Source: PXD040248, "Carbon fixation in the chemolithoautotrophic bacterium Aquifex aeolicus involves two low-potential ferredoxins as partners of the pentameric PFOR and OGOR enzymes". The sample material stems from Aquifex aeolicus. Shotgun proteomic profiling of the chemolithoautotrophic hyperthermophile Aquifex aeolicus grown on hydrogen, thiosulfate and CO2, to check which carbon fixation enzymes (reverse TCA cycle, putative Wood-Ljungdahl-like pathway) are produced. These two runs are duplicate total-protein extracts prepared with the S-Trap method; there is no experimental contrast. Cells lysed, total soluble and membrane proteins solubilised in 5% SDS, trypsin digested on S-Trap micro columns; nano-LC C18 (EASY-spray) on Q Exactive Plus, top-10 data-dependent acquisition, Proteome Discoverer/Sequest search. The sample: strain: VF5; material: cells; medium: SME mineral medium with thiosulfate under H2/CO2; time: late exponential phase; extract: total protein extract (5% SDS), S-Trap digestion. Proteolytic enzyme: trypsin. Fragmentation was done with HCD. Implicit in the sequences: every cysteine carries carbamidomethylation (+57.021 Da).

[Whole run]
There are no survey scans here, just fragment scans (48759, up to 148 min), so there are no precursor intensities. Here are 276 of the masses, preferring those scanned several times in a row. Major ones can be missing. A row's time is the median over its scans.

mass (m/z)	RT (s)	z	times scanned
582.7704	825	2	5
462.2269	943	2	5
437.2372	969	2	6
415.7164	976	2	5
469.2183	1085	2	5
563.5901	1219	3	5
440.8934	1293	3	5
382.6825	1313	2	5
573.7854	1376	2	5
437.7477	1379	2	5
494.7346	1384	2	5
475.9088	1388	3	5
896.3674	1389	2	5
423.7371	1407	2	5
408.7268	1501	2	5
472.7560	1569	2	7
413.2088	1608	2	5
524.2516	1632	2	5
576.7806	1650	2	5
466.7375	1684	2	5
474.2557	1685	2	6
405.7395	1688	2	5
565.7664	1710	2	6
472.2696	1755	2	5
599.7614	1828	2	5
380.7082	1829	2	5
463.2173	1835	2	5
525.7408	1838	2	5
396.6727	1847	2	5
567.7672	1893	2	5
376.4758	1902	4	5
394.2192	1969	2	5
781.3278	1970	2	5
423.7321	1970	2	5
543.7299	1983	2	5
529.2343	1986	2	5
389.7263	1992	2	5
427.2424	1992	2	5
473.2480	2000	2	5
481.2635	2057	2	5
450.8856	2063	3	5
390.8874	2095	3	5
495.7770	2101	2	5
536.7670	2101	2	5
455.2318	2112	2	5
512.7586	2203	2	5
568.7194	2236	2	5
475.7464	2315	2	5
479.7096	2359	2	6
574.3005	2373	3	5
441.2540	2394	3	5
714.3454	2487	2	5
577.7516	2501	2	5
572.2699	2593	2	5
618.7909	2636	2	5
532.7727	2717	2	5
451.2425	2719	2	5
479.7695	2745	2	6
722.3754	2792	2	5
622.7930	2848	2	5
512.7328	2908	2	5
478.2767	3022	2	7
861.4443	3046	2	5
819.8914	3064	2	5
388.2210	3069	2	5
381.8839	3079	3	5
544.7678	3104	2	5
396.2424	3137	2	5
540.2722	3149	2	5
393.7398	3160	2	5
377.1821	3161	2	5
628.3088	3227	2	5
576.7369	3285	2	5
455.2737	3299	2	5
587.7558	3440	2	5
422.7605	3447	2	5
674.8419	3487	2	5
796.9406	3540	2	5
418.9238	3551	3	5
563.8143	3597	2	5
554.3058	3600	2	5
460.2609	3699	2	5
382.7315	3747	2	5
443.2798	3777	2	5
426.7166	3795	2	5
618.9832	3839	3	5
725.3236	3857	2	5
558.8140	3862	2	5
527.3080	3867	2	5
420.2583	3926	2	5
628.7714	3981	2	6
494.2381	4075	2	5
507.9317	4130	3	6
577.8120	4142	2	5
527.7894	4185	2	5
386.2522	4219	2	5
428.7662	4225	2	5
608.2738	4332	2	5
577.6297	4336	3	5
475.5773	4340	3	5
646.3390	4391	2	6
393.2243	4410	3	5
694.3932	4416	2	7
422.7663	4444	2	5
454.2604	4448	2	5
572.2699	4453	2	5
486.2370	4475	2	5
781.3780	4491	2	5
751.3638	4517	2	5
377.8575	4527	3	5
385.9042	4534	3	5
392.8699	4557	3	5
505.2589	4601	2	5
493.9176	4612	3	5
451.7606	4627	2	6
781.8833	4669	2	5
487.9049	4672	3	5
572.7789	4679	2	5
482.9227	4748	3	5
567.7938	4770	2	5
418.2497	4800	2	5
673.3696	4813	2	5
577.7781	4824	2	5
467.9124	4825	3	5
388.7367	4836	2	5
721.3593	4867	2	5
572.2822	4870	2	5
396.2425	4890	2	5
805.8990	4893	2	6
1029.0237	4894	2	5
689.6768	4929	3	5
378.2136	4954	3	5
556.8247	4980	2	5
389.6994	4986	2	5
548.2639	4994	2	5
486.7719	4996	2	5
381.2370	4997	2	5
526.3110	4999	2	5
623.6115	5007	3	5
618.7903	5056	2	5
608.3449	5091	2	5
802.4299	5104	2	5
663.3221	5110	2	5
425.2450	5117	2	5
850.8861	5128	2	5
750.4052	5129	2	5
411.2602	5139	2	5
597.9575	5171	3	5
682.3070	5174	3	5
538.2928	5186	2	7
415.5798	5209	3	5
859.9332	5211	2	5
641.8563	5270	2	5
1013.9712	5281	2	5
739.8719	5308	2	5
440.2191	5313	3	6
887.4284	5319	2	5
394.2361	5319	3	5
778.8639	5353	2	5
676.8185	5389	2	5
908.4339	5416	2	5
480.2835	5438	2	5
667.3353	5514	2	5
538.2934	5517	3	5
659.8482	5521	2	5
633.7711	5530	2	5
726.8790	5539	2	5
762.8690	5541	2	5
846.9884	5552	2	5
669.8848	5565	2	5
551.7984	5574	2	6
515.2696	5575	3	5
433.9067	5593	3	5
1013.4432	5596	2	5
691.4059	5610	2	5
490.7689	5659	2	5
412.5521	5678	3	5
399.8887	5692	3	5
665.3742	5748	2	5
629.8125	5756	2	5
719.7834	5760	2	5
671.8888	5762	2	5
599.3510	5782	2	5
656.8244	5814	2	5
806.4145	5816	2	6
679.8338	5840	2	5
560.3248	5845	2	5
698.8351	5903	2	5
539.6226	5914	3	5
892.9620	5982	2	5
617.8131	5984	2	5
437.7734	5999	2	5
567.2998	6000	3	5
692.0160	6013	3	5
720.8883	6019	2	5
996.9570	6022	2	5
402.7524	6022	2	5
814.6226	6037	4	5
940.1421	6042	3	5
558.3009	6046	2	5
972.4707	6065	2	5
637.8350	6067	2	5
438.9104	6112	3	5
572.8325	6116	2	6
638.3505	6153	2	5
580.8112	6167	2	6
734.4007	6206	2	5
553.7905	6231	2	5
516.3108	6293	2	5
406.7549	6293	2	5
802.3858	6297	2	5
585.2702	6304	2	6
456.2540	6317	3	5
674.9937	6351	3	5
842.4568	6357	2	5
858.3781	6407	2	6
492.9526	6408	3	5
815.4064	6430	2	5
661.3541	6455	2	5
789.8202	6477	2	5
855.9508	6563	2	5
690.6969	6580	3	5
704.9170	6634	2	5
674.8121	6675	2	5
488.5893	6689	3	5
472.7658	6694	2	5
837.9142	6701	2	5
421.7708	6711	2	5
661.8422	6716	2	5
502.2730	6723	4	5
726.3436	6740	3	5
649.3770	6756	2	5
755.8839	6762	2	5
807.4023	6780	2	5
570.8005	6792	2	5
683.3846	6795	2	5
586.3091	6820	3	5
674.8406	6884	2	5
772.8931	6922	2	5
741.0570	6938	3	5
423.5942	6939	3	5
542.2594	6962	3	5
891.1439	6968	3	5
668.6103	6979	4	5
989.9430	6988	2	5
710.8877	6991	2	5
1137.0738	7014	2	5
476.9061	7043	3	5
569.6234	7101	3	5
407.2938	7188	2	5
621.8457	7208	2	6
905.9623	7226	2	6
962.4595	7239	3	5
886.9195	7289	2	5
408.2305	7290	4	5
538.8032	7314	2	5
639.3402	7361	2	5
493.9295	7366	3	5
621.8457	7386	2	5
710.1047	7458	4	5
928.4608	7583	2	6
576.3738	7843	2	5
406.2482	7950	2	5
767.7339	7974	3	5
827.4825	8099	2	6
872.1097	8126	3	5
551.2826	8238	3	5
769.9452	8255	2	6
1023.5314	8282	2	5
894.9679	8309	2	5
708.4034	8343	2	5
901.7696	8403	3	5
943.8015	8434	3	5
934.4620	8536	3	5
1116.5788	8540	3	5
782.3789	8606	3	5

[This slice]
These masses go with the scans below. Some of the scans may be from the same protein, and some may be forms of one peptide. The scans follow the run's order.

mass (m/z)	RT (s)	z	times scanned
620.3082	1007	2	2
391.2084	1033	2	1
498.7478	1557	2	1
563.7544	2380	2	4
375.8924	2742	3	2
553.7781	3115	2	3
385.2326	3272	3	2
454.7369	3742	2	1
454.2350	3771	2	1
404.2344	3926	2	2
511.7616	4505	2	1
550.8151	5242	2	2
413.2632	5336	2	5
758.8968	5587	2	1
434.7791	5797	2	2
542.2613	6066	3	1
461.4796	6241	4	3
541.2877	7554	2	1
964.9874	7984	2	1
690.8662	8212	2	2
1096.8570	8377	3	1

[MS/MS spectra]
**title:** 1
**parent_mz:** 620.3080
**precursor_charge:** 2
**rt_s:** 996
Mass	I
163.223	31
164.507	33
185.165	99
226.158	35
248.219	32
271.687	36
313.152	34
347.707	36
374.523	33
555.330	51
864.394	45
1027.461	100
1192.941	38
Call: IVYETDEKDK [about even]
Protein: Phosphoribosylaminoimidazole-succinocarboxamide synthase (purC, O67881), if the peptide is right
Interpreted peaks: 1027.461 is y8, 185.165 is a2, 864.394 is y7

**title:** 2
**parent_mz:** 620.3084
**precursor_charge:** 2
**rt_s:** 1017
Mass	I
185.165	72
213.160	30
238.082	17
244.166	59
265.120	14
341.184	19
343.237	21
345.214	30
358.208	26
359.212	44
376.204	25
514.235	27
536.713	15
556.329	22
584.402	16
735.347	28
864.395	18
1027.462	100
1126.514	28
Call: IVYETDEKDK [highly likely]
Protein: Phosphoribosylaminoimidazole-succinocarboxamide synthase (purC, O67881)
Interpreted peaks: 1027.462 is y8, 185.165 is a2, 213.160 is b2, 1126.514 is y9, 735.347 is y6, 514.235 is y8^2, 358.208 is b3-H2O, 864.395 is y7

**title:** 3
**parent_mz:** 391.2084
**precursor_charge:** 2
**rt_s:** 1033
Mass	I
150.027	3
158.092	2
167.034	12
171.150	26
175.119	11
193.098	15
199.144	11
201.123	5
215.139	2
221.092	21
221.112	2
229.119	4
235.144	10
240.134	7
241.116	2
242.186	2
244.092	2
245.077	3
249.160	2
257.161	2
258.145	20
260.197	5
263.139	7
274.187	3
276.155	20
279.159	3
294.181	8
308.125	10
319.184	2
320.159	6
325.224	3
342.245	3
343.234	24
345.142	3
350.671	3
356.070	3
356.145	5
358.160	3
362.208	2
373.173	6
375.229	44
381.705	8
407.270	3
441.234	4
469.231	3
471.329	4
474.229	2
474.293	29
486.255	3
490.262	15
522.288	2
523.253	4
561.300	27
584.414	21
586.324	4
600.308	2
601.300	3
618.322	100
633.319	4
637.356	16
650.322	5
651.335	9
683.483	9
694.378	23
Call: SGYVVEK [almost certain]
Protein: Uncharacterized protein aq_243 (aq_243, O66606)
Interpreted peaks: 375.229 is y3, 474.293 is y4, 694.378 is y6, 258.145 is y2-H2O, 276.155 is y2, 637.356 is y5, 308.125 is b3, 320.159 is int(GYV), 319.184 is y5^2, 362.208 is int(YVV)

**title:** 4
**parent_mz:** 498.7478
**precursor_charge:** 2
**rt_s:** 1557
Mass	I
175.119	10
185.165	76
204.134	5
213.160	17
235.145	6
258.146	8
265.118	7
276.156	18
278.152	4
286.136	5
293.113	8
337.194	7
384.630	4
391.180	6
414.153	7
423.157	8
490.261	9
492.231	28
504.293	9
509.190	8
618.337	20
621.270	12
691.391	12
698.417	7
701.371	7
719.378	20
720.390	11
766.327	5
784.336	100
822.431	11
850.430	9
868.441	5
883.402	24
Relative to scan 2, this peptide measures about 243.12 Da lighter. Recurring here: scan 2's b2. Shifted by that mass: scan 2's y6 to 492.231 (y4 here), y7 to 621.270 (y5 here), y8 to 784.336 (y6 here), y9 to 883.402 (y7 here).
Call: IVYETDEK [almost certain]
Protein: Phosphoribosylaminoimidazole-succinocarboxamide synthase (purC, O67881)
Interpreted peaks: 784.336 is y6, 185.165 is a2, 492.231 is y4, 883.402 is y7, 276.156 is y2, 213.160 is b2, 621.270 is y5, 293.113 is int(YE), 258.146 is y2-H2O, 509.190 is int(YETD), 265.118 is int(YE-CO), 391.180 is y3, 766.327 is y6-H2O

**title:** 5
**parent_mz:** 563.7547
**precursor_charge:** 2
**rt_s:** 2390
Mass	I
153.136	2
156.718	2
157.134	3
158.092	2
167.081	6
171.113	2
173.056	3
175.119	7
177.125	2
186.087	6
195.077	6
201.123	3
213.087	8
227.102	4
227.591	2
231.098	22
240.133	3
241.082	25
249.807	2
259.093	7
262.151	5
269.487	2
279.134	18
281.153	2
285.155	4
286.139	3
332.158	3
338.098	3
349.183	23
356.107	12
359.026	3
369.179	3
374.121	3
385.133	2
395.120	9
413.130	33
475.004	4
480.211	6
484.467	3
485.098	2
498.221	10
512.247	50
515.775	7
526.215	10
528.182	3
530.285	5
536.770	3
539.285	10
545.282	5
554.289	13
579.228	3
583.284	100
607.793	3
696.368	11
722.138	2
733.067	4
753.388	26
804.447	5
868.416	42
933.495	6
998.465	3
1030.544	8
Call: EEDGLAYSSR [almost certain]
Protein: Pantothenate synthetase (panC, O67891)
Interpreted peaks: 583.284 is y5, 512.247 is y4, 868.416 is y8, 413.130 is b4-H2O, 753.388 is y7, 241.082 is b2-H2O, 349.183 is y3, 231.098 is a2, 356.107 is b3-H2O, 696.368 is y6, 526.215 is b5-H2O, 175.119 is y1, 259.093 is b2, 262.151 is y2, 286.139 is int(DGL), 332.158 is y3-NH3, 173.056 is int(DG), 374.121 is b3, 171.113 is int(GL), 158.092 is y1-NH3

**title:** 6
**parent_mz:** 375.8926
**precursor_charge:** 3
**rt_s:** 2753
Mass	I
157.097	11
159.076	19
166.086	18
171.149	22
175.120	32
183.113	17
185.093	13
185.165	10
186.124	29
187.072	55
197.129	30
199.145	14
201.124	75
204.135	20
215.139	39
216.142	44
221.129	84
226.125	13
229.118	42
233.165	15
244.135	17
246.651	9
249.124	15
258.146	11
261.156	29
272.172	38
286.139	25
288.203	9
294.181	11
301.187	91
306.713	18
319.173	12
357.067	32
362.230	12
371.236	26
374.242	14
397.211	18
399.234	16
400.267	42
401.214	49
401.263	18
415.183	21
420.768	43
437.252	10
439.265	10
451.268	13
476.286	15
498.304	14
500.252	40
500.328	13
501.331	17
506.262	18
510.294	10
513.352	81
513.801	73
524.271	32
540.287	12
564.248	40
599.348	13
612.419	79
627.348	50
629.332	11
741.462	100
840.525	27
Call: VGEVEVIKPR [almost certain]
Protein: Uncharacterized protein aq_243 (aq_243, O66606)
Interpreted peaks: 741.462 is y6, 513.352 is y4, 612.419 is y5, 513.801 is y9^2, 420.768 is y7^2, 400.267 is y3, 272.172 is y2, 175.120 is y1, 840.525 is y7, 371.236 is y6^2, 286.139 is b3, 415.183 is int(GEVE), 306.713 is y5^2, 476.286 is b9^2, 362.230 is y6-H2O^2, 157.097 is b2, 258.146 is a3

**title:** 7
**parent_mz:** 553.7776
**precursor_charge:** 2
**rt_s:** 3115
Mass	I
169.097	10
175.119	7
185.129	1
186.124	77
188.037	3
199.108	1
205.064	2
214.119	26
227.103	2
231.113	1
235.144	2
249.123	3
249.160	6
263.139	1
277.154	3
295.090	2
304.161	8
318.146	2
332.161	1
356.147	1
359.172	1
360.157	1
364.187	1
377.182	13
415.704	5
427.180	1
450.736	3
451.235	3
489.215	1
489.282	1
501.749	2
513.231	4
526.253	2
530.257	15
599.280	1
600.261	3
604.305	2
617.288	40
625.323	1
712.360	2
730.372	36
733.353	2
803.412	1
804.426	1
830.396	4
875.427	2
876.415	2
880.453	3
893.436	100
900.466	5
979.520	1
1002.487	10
Call: NVYLSPEER [almost certain]
Protein: Pantothenate synthetase (panC, O67891)
Interpreted peaks: 893.436 is y7, 186.124 is a2, 617.288 is y5, 730.372 is y6, 214.119 is b2, 530.257 is y4, 377.182 is b3, 304.161 is y2, 175.119 is y1, 249.160 is int(YL-CO), 513.231 is y4-NH3, 600.261 is y5-NH3, 277.154 is int(YL), 876.415 is y7-NH3, 235.144 is int(VY-CO), 227.103 is int(PE), 712.360 is y6-H2O, 875.427 is y7-H2O, 359.172 is b3-H2O, 360.157 is b3-NH3, 263.139 is int(VY), 599.280 is y5-H2O, 364.187 is int(YLS), 199.108 is int(PE-CO), 356.147 is int(PEE)

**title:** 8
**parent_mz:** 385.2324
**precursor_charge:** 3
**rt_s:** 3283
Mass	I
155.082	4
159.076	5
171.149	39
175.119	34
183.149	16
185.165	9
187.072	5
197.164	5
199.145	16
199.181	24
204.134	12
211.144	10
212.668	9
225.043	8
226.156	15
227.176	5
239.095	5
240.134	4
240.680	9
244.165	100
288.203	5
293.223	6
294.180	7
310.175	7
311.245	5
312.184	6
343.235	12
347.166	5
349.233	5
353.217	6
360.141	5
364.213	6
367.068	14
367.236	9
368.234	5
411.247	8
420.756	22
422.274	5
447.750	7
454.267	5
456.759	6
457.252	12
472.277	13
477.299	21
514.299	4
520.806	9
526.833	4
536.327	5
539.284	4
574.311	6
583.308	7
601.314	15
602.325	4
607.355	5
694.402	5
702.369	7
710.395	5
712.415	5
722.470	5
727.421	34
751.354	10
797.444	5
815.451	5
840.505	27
Call: LKPLTEEVPK [almost certain]
Protein: Bifunctional IPC transferase and DIPP synthase (spsI, O67379)
Interpreted peaks: 244.165 is y2, 226.156 is y2-H2O, 601.314 is y5, 472.277 is y4, 343.235 is y3, 520.806 is y9^2, 583.308 is y5-H2O, 702.369 is y6, 447.750 is y8-H2O^2, 456.759 is y8^2, 360.141 is int(TEE), 311.245 is a3, 815.451 is y7, 797.444 is y7-H2O, 454.267 is y4-H2O

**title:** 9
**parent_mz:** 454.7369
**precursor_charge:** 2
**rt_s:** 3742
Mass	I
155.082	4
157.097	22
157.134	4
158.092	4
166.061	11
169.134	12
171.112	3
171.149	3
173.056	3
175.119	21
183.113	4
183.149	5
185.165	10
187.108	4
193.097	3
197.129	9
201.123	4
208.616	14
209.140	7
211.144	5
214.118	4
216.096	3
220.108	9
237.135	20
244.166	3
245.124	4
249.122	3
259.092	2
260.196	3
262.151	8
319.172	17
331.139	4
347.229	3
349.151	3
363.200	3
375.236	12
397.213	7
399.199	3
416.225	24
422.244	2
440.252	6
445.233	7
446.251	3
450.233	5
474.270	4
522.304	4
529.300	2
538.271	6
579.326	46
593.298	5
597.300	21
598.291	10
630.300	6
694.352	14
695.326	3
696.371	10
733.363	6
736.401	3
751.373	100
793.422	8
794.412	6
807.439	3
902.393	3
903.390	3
Call: GVGDGFISR via the M+1 peak [almost certain]
Protein: Bifunctional IPC transferase and DIPP synthase (spsI, O67379)
Interpreted peaks: 751.373 is y7, 579.326 is y5, 157.097 is b2, 175.119 is y1, 694.352 is y6, 375.236 is y3, 262.151 is y2, 445.233 is p-H2O^2, 158.092 is y1-NH3, 201.123 is int(IS), 522.304 is y4, 245.124 is y2-NH3, 214.118 is b3, 183.113 is int(IS-H2O), 173.056 is int(GD)

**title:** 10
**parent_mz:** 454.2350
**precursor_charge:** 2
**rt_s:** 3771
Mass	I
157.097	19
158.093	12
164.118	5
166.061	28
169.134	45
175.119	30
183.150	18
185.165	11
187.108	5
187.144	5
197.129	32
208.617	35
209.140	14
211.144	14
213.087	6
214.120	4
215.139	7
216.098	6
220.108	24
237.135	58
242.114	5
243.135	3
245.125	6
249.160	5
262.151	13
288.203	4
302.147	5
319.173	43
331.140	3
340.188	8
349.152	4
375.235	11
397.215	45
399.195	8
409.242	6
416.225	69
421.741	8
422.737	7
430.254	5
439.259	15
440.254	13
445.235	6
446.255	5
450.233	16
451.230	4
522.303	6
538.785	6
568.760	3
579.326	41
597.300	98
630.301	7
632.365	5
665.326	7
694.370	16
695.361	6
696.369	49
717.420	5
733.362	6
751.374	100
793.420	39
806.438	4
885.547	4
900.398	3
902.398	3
Call: GVGDGFISR [almost certain]
Protein: Bifunctional IPC transferase and DIPP synthase (spsI, O67379)
Interpreted peaks: 751.374 is y7, 579.326 is y5, 175.119 is y1, 157.097 is b2, 262.151 is y2, 158.093 is y1-NH3, 375.235 is y3, 245.125 is y2-NH3, 445.235 is p-H2O^2, 522.303 is y4, 214.120 is b3

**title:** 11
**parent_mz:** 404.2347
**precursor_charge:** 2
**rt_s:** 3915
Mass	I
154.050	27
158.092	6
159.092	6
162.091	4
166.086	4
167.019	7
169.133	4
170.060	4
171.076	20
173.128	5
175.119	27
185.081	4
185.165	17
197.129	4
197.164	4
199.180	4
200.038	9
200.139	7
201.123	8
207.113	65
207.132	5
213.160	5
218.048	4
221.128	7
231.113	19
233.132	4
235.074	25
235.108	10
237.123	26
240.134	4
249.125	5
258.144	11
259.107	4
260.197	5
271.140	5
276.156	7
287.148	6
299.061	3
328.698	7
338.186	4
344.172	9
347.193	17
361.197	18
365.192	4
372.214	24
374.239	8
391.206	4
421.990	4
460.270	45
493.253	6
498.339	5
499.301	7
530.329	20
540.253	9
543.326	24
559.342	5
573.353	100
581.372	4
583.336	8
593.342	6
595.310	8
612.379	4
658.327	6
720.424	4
Call: SFLLAEK [almost certain]
Protein: Pantothenate synthetase (panC, O67891)
Interpreted peaks: 573.353 is y5, 207.113 is a2, 460.270 is y4, 347.193 is y3, 258.144 is y2-H2O, 235.108 is b2, 276.156 is y2, 720.424 is y6

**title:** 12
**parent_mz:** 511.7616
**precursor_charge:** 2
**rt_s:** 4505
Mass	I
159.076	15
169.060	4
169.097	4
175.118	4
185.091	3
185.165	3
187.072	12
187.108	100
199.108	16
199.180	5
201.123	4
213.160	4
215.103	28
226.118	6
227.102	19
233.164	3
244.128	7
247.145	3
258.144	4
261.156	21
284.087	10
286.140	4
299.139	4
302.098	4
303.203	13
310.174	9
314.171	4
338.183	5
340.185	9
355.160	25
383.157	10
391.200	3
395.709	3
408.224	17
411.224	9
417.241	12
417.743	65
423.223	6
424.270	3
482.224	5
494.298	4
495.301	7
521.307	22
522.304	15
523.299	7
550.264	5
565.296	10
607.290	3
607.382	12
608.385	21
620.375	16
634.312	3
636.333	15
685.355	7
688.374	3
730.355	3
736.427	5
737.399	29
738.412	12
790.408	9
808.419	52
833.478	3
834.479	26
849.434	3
Call: DVATAFDGVK [almost certain]
Protein: Phosphoribosylaminoimidazole-succinocarboxamide synthase (purC, O67881)
Interpreted peaks: 187.108 is a2, 808.419 is y8, 215.103 is b2, 636.333 is y6, 303.203 is y3, 565.296 is y5, 790.408 is y8-H2O, 244.128 is int(ATA), 226.118 is int(ATA-H2O), 258.144 is a3, 286.140 is b3, 391.200 is int(ATAF), 395.709 is y8-H2O^2
Probably co-isolated: ADPELALYK [z=2] - 187.072 is b2, 310.174 is y2, 494.298 is y4, 607.382 is y5, 736.427 is y6, 833.478 is y7

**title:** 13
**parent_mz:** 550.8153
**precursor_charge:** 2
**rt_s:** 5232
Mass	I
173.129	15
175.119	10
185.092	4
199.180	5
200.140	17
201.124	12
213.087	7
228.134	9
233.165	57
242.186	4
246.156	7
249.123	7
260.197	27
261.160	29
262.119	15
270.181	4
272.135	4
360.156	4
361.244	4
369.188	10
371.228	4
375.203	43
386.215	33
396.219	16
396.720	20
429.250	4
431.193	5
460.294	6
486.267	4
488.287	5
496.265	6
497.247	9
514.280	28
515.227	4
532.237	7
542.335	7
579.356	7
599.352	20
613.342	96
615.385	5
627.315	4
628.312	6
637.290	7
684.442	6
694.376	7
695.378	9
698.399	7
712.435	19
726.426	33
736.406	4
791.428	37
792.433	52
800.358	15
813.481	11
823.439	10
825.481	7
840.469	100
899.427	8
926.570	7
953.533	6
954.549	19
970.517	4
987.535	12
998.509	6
Call: LFNIVQPNR [almost certain]
Protein: Pantothenate synthetase (panC, O67891)
Interpreted peaks: 840.469 is y7, 613.342 is y5, 233.165 is a2, 375.203 is b3, 386.215 is y3, 726.426 is y6, 261.160 is b2, 200.140 is int(NI-CO), 262.119 is int(FN), 987.535 is y8, 369.188 is y3-NH3, 823.439 is y7-NH3, 175.119 is y1, 497.247 is y4-NH3, 228.134 is int(NI), 496.265 is y4-H2O, 460.294 is a4, 488.287 is b4, 970.517 is y8-NH3, 272.135 is y2-NH3

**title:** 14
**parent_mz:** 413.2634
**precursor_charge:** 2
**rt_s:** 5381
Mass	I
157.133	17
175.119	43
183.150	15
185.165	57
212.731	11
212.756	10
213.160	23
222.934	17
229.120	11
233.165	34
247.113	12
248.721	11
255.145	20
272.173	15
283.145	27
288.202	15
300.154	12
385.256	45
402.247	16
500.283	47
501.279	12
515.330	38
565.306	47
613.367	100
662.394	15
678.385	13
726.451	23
Call: VLIDLPR [almost certain]
Protein: Uncharacterized protein aq_243 (aq_243, O66606)
Interpreted peaks: 613.367 is y5, 185.165 is a2, 500.283 is y4, 385.256 is y3, 175.119 is y1, 213.160 is b2, 726.451 is y6, 255.145 is y2-NH3, 272.173 is y2, 229.120 is int(ID)

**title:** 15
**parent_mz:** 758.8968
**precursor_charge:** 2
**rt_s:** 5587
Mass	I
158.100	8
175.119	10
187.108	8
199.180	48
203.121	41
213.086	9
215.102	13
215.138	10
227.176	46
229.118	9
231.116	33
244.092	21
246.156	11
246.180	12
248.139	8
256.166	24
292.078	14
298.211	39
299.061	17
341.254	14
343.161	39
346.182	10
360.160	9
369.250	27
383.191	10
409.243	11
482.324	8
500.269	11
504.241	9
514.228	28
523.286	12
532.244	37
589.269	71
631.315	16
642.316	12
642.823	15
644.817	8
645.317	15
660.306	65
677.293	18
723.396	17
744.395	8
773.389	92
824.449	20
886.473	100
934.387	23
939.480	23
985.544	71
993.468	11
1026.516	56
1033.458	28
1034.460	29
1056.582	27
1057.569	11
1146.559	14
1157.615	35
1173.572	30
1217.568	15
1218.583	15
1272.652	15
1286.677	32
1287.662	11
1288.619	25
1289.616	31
Call: MVETAVILAGGEGNR [highly likely]
Protein: Bifunctional IPC transferase and DIPP synthase (spsI, O67379)
Interpreted peaks: 886.473 is y9, 773.389 is y8, 589.269 is y6, 985.544 is b10, 660.306 is y7, 199.180 is int(IL-CO), 227.176 is int(IL), 203.121 is a2, 298.211 is int(ILA), 532.244 is b5, 1157.615 is y12, 231.116 is b2, 1286.677 is y13, 514.228 is b5-H2O, 1056.582 is y11, 244.092 is int(GGE), 631.315 is b6, 175.119 is y1, 346.182 is y3, 360.160 is b3, 229.118 is int(VE), 744.395 is b7
Probably co-isolated: VDQFSDTSLNYVK [z=2] - 215.102 is b2, 246.180 is y2, 343.161 is b3, 409.243 is y3, 523.286 is y4, 824.449 is y7, 939.480 is y8, 1026.516 is y9, 1173.572 is y10

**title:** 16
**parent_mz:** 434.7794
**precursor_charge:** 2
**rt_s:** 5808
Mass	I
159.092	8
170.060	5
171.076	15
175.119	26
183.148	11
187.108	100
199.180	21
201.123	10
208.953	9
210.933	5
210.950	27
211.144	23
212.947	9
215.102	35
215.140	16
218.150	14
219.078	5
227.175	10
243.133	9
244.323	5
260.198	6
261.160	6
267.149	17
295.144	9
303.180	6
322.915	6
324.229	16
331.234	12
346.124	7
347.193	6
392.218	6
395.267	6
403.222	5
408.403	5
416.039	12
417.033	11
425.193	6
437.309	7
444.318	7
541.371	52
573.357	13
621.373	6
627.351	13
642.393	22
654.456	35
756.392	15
Call: DVLPLIAK [almost certain]
Protein: Uncharacterized protein aq_243 (aq_243, O66606)
Interpreted peaks: 187.108 is a2, 541.371 is y5, 654.456 is y6, 215.102 is b2, 324.229 is int(LPL), 218.150 is y2, 331.234 is y3, 201.123 is y2-NH3, 437.309 is int(LPLI), 444.318 is y4, 395.267 is int(PLIA)

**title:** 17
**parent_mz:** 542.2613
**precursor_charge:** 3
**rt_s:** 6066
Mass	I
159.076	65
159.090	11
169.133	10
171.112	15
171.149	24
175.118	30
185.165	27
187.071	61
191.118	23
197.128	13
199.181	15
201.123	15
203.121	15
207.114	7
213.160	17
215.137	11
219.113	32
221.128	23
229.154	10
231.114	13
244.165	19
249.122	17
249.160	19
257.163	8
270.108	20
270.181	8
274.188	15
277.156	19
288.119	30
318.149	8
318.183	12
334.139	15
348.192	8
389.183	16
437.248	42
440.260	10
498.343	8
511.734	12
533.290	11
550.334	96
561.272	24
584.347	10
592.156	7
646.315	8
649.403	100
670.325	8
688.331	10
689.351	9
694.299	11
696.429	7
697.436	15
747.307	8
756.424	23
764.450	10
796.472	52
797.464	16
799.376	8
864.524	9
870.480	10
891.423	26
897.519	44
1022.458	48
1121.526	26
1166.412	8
Call: GEFAVVMSDHIYEK [highly likely]
Protein: Bifunctional IPC transferase and DIPP synthase (spsI, O67379)
Interpreted peaks: 159.076 is a2, 187.071 is b2, 1022.458 is y8, 891.423 is y7, 1121.526 is y9, 561.272 is y9^2, 334.139 is b3, 511.734 is y8^2, 318.183 is int(FAV), 689.351 is y5, 318.149 is int(VMS), 646.315 is y11^2, 270.181 is int(AVV)
Probably co-isolated: GETFVLYVR [z=2] - 175.118 is y1, 274.188 is y2, 288.119 is b3, 437.248 is y3, 550.334 is y4, 649.403 is y5, 796.472 is y6, 897.519 is y7

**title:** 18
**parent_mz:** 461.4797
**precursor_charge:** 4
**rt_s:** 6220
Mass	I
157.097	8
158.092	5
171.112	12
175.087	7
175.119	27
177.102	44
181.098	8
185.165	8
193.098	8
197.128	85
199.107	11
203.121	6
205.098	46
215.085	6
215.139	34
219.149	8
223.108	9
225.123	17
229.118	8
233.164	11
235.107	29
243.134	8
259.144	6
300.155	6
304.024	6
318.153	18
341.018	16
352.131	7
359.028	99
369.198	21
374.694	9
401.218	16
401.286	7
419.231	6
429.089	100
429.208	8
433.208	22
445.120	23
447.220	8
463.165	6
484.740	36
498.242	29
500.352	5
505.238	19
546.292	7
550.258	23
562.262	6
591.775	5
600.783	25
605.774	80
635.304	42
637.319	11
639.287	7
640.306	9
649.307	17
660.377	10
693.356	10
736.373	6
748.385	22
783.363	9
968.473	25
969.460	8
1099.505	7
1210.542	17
Call: EIGFVPTMGYLHEGHR [almost certain]
Protein: Pantothenate synthetase (panC, O67891)
Interpreted peaks: 635.304 is y5, 484.740 is y8^2, 215.139 is a2, 498.242 is y4, 175.119 is y1, 968.473 is y8, 600.783 is y10^2, 550.258 is y9^2, 433.208 is y11^3, 748.385 is y6, 369.198 is y3, 318.153 is y5^2, 649.307 is y11^2, 225.123 is b2-H2O, 401.218 is int(GFVP), 374.694 is y6^2, 640.306 is y11-H2O^2, 243.134 is b2, 429.208 is b4-H2O, 447.220 is b4, 352.131 is int(MGY), 546.292 is b5, 1099.505 is y9, 300.155 is b3, 419.231 is a4, 591.775 is y10-H2O^2, 158.092 is y1-NH3

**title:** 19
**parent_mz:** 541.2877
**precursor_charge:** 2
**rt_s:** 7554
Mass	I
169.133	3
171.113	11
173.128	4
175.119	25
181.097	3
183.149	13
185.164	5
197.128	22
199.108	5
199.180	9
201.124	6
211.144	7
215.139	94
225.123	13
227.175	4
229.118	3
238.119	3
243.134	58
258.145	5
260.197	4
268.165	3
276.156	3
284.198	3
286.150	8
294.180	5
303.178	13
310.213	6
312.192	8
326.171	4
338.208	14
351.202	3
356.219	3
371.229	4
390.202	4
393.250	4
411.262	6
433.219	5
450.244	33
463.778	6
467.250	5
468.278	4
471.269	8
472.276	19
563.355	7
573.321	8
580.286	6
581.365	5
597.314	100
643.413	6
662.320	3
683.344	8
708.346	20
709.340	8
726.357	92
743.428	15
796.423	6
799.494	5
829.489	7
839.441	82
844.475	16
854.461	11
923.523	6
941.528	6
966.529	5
Call: ELLEFFQR [almost certain]
Protein: Uncharacterized protein aq_243 (aq_243, O66606)
Interpreted peaks: 597.314 is y4, 215.139 is a2, 726.357 is y5, 839.441 is y6, 243.134 is b2, 450.244 is y3, 175.119 is y1, 708.346 is y5-H2O, 338.208 is b3-H2O, 303.178 is y2, 225.123 is b2-H2O, 199.180 is int(LL-CO), 286.150 is y2-NH3, 580.286 is y4-NH3, 467.250 is b4-H2O, 433.219 is y3-NH3, 390.202 is int(LEF), 227.175 is int(LL), 356.219 is b3
Probably co-isolated: LGLIYMEIK [z=2] - 171.113 is b2, 260.197 is y2, 284.198 is b3, 683.344 is y5, 796.423 is y6, 966.529 is y8

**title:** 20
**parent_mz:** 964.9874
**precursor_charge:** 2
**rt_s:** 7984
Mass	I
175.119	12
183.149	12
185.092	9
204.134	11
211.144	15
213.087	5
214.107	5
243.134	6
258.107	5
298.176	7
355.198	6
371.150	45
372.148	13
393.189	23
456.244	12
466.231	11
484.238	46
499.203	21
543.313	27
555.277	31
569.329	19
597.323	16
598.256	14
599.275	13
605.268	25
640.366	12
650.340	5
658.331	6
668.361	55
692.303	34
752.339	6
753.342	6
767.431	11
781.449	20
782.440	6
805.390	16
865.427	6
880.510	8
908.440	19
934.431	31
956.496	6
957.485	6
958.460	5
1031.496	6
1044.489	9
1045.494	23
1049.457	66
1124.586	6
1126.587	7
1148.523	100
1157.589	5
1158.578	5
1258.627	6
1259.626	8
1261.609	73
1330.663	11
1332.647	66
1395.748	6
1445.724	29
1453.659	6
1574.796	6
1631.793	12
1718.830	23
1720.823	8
Call: LPSGELAIVDEISPDSMR [almost certain]
Protein: Phosphoribosylaminoimidazole-succinocarboxamide synthase (purC, O67881)
Interpreted peaks: 1148.523 is y10, 1261.609 is y11, 1049.457 is y9, 1332.647 is y12, 668.361 is b7, 484.238 is b5, 692.303 is y6, 555.277 is int(PSGELA), 934.431 is y8, 1445.724 is y13, 605.268 is y5, 1718.830 is y16, 393.189 is y3, 781.449 is b8, 908.440 is y17^2, 569.329 is a6, 597.323 is b6, 805.390 is y7, 211.144 is b2, 1631.793 is y15, 456.244 is a5, 183.149 is a2, 175.119 is y1, 640.366 is a7, 466.231 is b5-H2O, 185.092 is int(PS), 880.510 is b9, 298.176 is b3, 355.198 is b4, 1124.586 is b11, 243.134 is int(EL), 213.087 is int(PD)

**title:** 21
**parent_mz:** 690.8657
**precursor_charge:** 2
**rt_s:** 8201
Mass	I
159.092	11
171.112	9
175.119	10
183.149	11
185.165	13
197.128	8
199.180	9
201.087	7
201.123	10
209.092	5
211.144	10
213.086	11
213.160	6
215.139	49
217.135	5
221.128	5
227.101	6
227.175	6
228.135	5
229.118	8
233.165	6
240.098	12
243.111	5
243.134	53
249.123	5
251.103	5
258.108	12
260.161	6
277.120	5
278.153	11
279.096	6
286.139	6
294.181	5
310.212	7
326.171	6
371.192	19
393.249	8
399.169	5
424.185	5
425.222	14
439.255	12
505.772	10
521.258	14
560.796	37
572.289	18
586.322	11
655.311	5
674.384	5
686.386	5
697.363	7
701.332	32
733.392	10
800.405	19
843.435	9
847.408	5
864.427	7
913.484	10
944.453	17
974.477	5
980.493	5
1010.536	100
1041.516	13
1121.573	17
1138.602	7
Call: LEQPLVEFFMK [almost certain]
Protein: Phosphoribosylaminoimidazole-succinocarboxamide synthase (purC, O67881)
Interpreted peaks: 1010.536 is y8, 243.134 is b2, 215.139 is a2, 560.796 is y9-H2O^2, 701.332 is y5, 800.405 is y6, 371.192 is b3, 572.289 is y4, 1121.573 is y9-NH3, 425.222 is y3, 185.165 is int(LV-CO), 258.108 is int(EQ), 439.255 is int(PLVE), 240.098 is int(EQ-H2O), 183.149 is int(PL-CO), 586.322 is int(PLVEF), 278.153 is y2, 505.772 is y8^2, 913.484 is y7, 733.392 is int(PLVEFF), 201.123 is int(VE-CO), 211.144 is int(PL), 229.118 is int(VE), 1138.602 is y9, 310.212 is int(PLV), 213.160 is int(LV), 277.120 is int(EF), 424.185 is int(EFF), 249.123 is int(EF-CO)

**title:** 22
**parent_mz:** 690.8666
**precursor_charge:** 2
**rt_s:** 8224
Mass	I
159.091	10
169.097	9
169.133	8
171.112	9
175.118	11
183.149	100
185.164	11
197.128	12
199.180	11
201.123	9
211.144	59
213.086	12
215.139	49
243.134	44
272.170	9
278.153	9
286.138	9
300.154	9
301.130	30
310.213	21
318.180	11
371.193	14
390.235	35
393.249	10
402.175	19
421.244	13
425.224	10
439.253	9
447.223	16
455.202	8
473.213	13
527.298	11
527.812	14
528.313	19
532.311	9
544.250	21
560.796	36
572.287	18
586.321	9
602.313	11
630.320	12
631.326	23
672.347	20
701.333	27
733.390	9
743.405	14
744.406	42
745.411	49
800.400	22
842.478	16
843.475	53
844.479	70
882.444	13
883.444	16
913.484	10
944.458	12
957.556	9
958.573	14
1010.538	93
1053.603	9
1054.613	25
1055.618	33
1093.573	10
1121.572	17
The same precursor as scan 21 and at about the same time. Recurring here: that scan's b3, y2, y3, y4, y5, y6, y7 and y8.
Call: LEQPLVEFFMK [almost certain]
Protein: Phosphoribosylaminoimidazole-succinocarboxamide synthase (purC, O67881)
Interpreted peaks: 1010.538 is y8, 215.139 is a2, 243.134 is b2, 560.796 is y9-H2O^2, 701.333 is y5, 800.400 is y6, 310.213 is int(PLV), 572.287 is y4, 1121.572 is y9-NH3, 371.193 is b3, 425.224 is y3, 913.484 is y7, 439.253 is int(PLVE), 733.390 is int(PLVEFF), 278.153 is y2, 586.321 is int(PLVEF)

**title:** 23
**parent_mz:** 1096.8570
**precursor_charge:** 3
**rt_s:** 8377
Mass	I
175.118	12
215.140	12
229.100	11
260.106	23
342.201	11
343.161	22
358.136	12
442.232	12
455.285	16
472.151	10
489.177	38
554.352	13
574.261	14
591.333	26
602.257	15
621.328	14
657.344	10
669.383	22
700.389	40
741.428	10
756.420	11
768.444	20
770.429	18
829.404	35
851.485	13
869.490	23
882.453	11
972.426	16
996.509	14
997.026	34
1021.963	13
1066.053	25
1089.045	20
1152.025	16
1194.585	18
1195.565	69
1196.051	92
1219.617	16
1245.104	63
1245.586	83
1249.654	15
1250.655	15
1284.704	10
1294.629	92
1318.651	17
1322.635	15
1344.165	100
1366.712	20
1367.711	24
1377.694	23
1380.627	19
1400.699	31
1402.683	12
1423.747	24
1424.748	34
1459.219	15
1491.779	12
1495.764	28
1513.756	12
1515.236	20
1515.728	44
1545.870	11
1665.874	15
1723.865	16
Call: MQNDIVVVSIFVNPTQFGEGEDYDRYPR [highly likely]
Protein: Pantothenate synthetase (panC, O67891)
Interpreted peaks: 1344.165 is y23^2, 1294.629 is y22^2, 1195.565 is y20^2, 1245.104 is y21^2, 1515.728 is y26^2 isotope, 489.177 is b4, 1400.699 is y24^2, 591.333 is y4, 260.106 is b2, 343.161 is int(NDI), 1515.236 is y26^2, 972.426 is y16^2, 1152.025 is y19^2, 602.257 is b5, 574.261 is a5, 1021.963 is y17^2, 442.232 is int(NDIV), 358.136 is int(QND), 175.118 is y1, 882.453 is b8-NH3, 472.151 is b4-NH3

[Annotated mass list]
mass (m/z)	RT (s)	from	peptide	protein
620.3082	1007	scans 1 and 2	IVYETDEKDK	purC
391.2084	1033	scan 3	SGYVVEK	aq_243
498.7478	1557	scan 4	IVYETDEK	purC
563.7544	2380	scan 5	EEDGLAYSSR	panC
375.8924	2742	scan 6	VGEVEVIKPR	aq_243
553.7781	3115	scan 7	NVYLSPEER	panC
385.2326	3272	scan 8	LKPLTEEVPK	spsI
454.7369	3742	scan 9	GVGDGFISR via the M+1 peak	spsI
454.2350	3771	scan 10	GVGDGFISR	spsI
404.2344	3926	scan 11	SFLLAEK	panC
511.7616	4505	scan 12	DVATAFDGVK	purC
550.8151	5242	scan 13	LFNIVQPNR	panC
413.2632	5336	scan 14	VLIDLPR	aq_243
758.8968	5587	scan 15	MVETAVILAGGEGNR	spsI
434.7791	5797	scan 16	DVLPLIAK	aq_243
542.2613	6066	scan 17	GEFAVVMSDHIYEK	spsI
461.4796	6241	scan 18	EIGFVPTMGYLHEGHR	panC
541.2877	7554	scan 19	ELLEFFQR	aq_243
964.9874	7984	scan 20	LPSGELAIVDEISPDSMR	purC
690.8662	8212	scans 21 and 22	LEQPLVEFFMK	purC
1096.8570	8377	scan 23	MQNDIVVVSIFVNPTQFGEGEDYDRYPR	panC

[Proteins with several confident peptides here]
- Scans 2, 4, 12, 20, 21 and 22: 5 peptides of Phosphoribosylaminoimidazole-succinocarboxamide synthase (purC, O67881). These scans cover residues 14-23, 30-39, 113-123 and 183-200 of its 216 residues. Scan 1 may belong here too.
- Scans 3, 6, 14, 16 and 19: 5 peptides of Uncharacterized protein aq_243 (aq_243, O66606). These scans cover residues 22-36, 41-47, 81-90 and 406-413 of its 495 residues.
- Scans 5, 7, 11, 13, 18 and 23: 6 peptides of Pantothenate synthetase (panC, O67891). These scans cover residues 24-39, 47-74, 136-144, 179-197 and 206-212 of its 282 residues.
- Scans 8, 9, 10, 15 and 17: 4 peptides of Bifunctional IPC transferase and DIPP synthase (spsI, O67379). These scans cover residues 1-25, 99-112 and 230-238 of its 428 residues.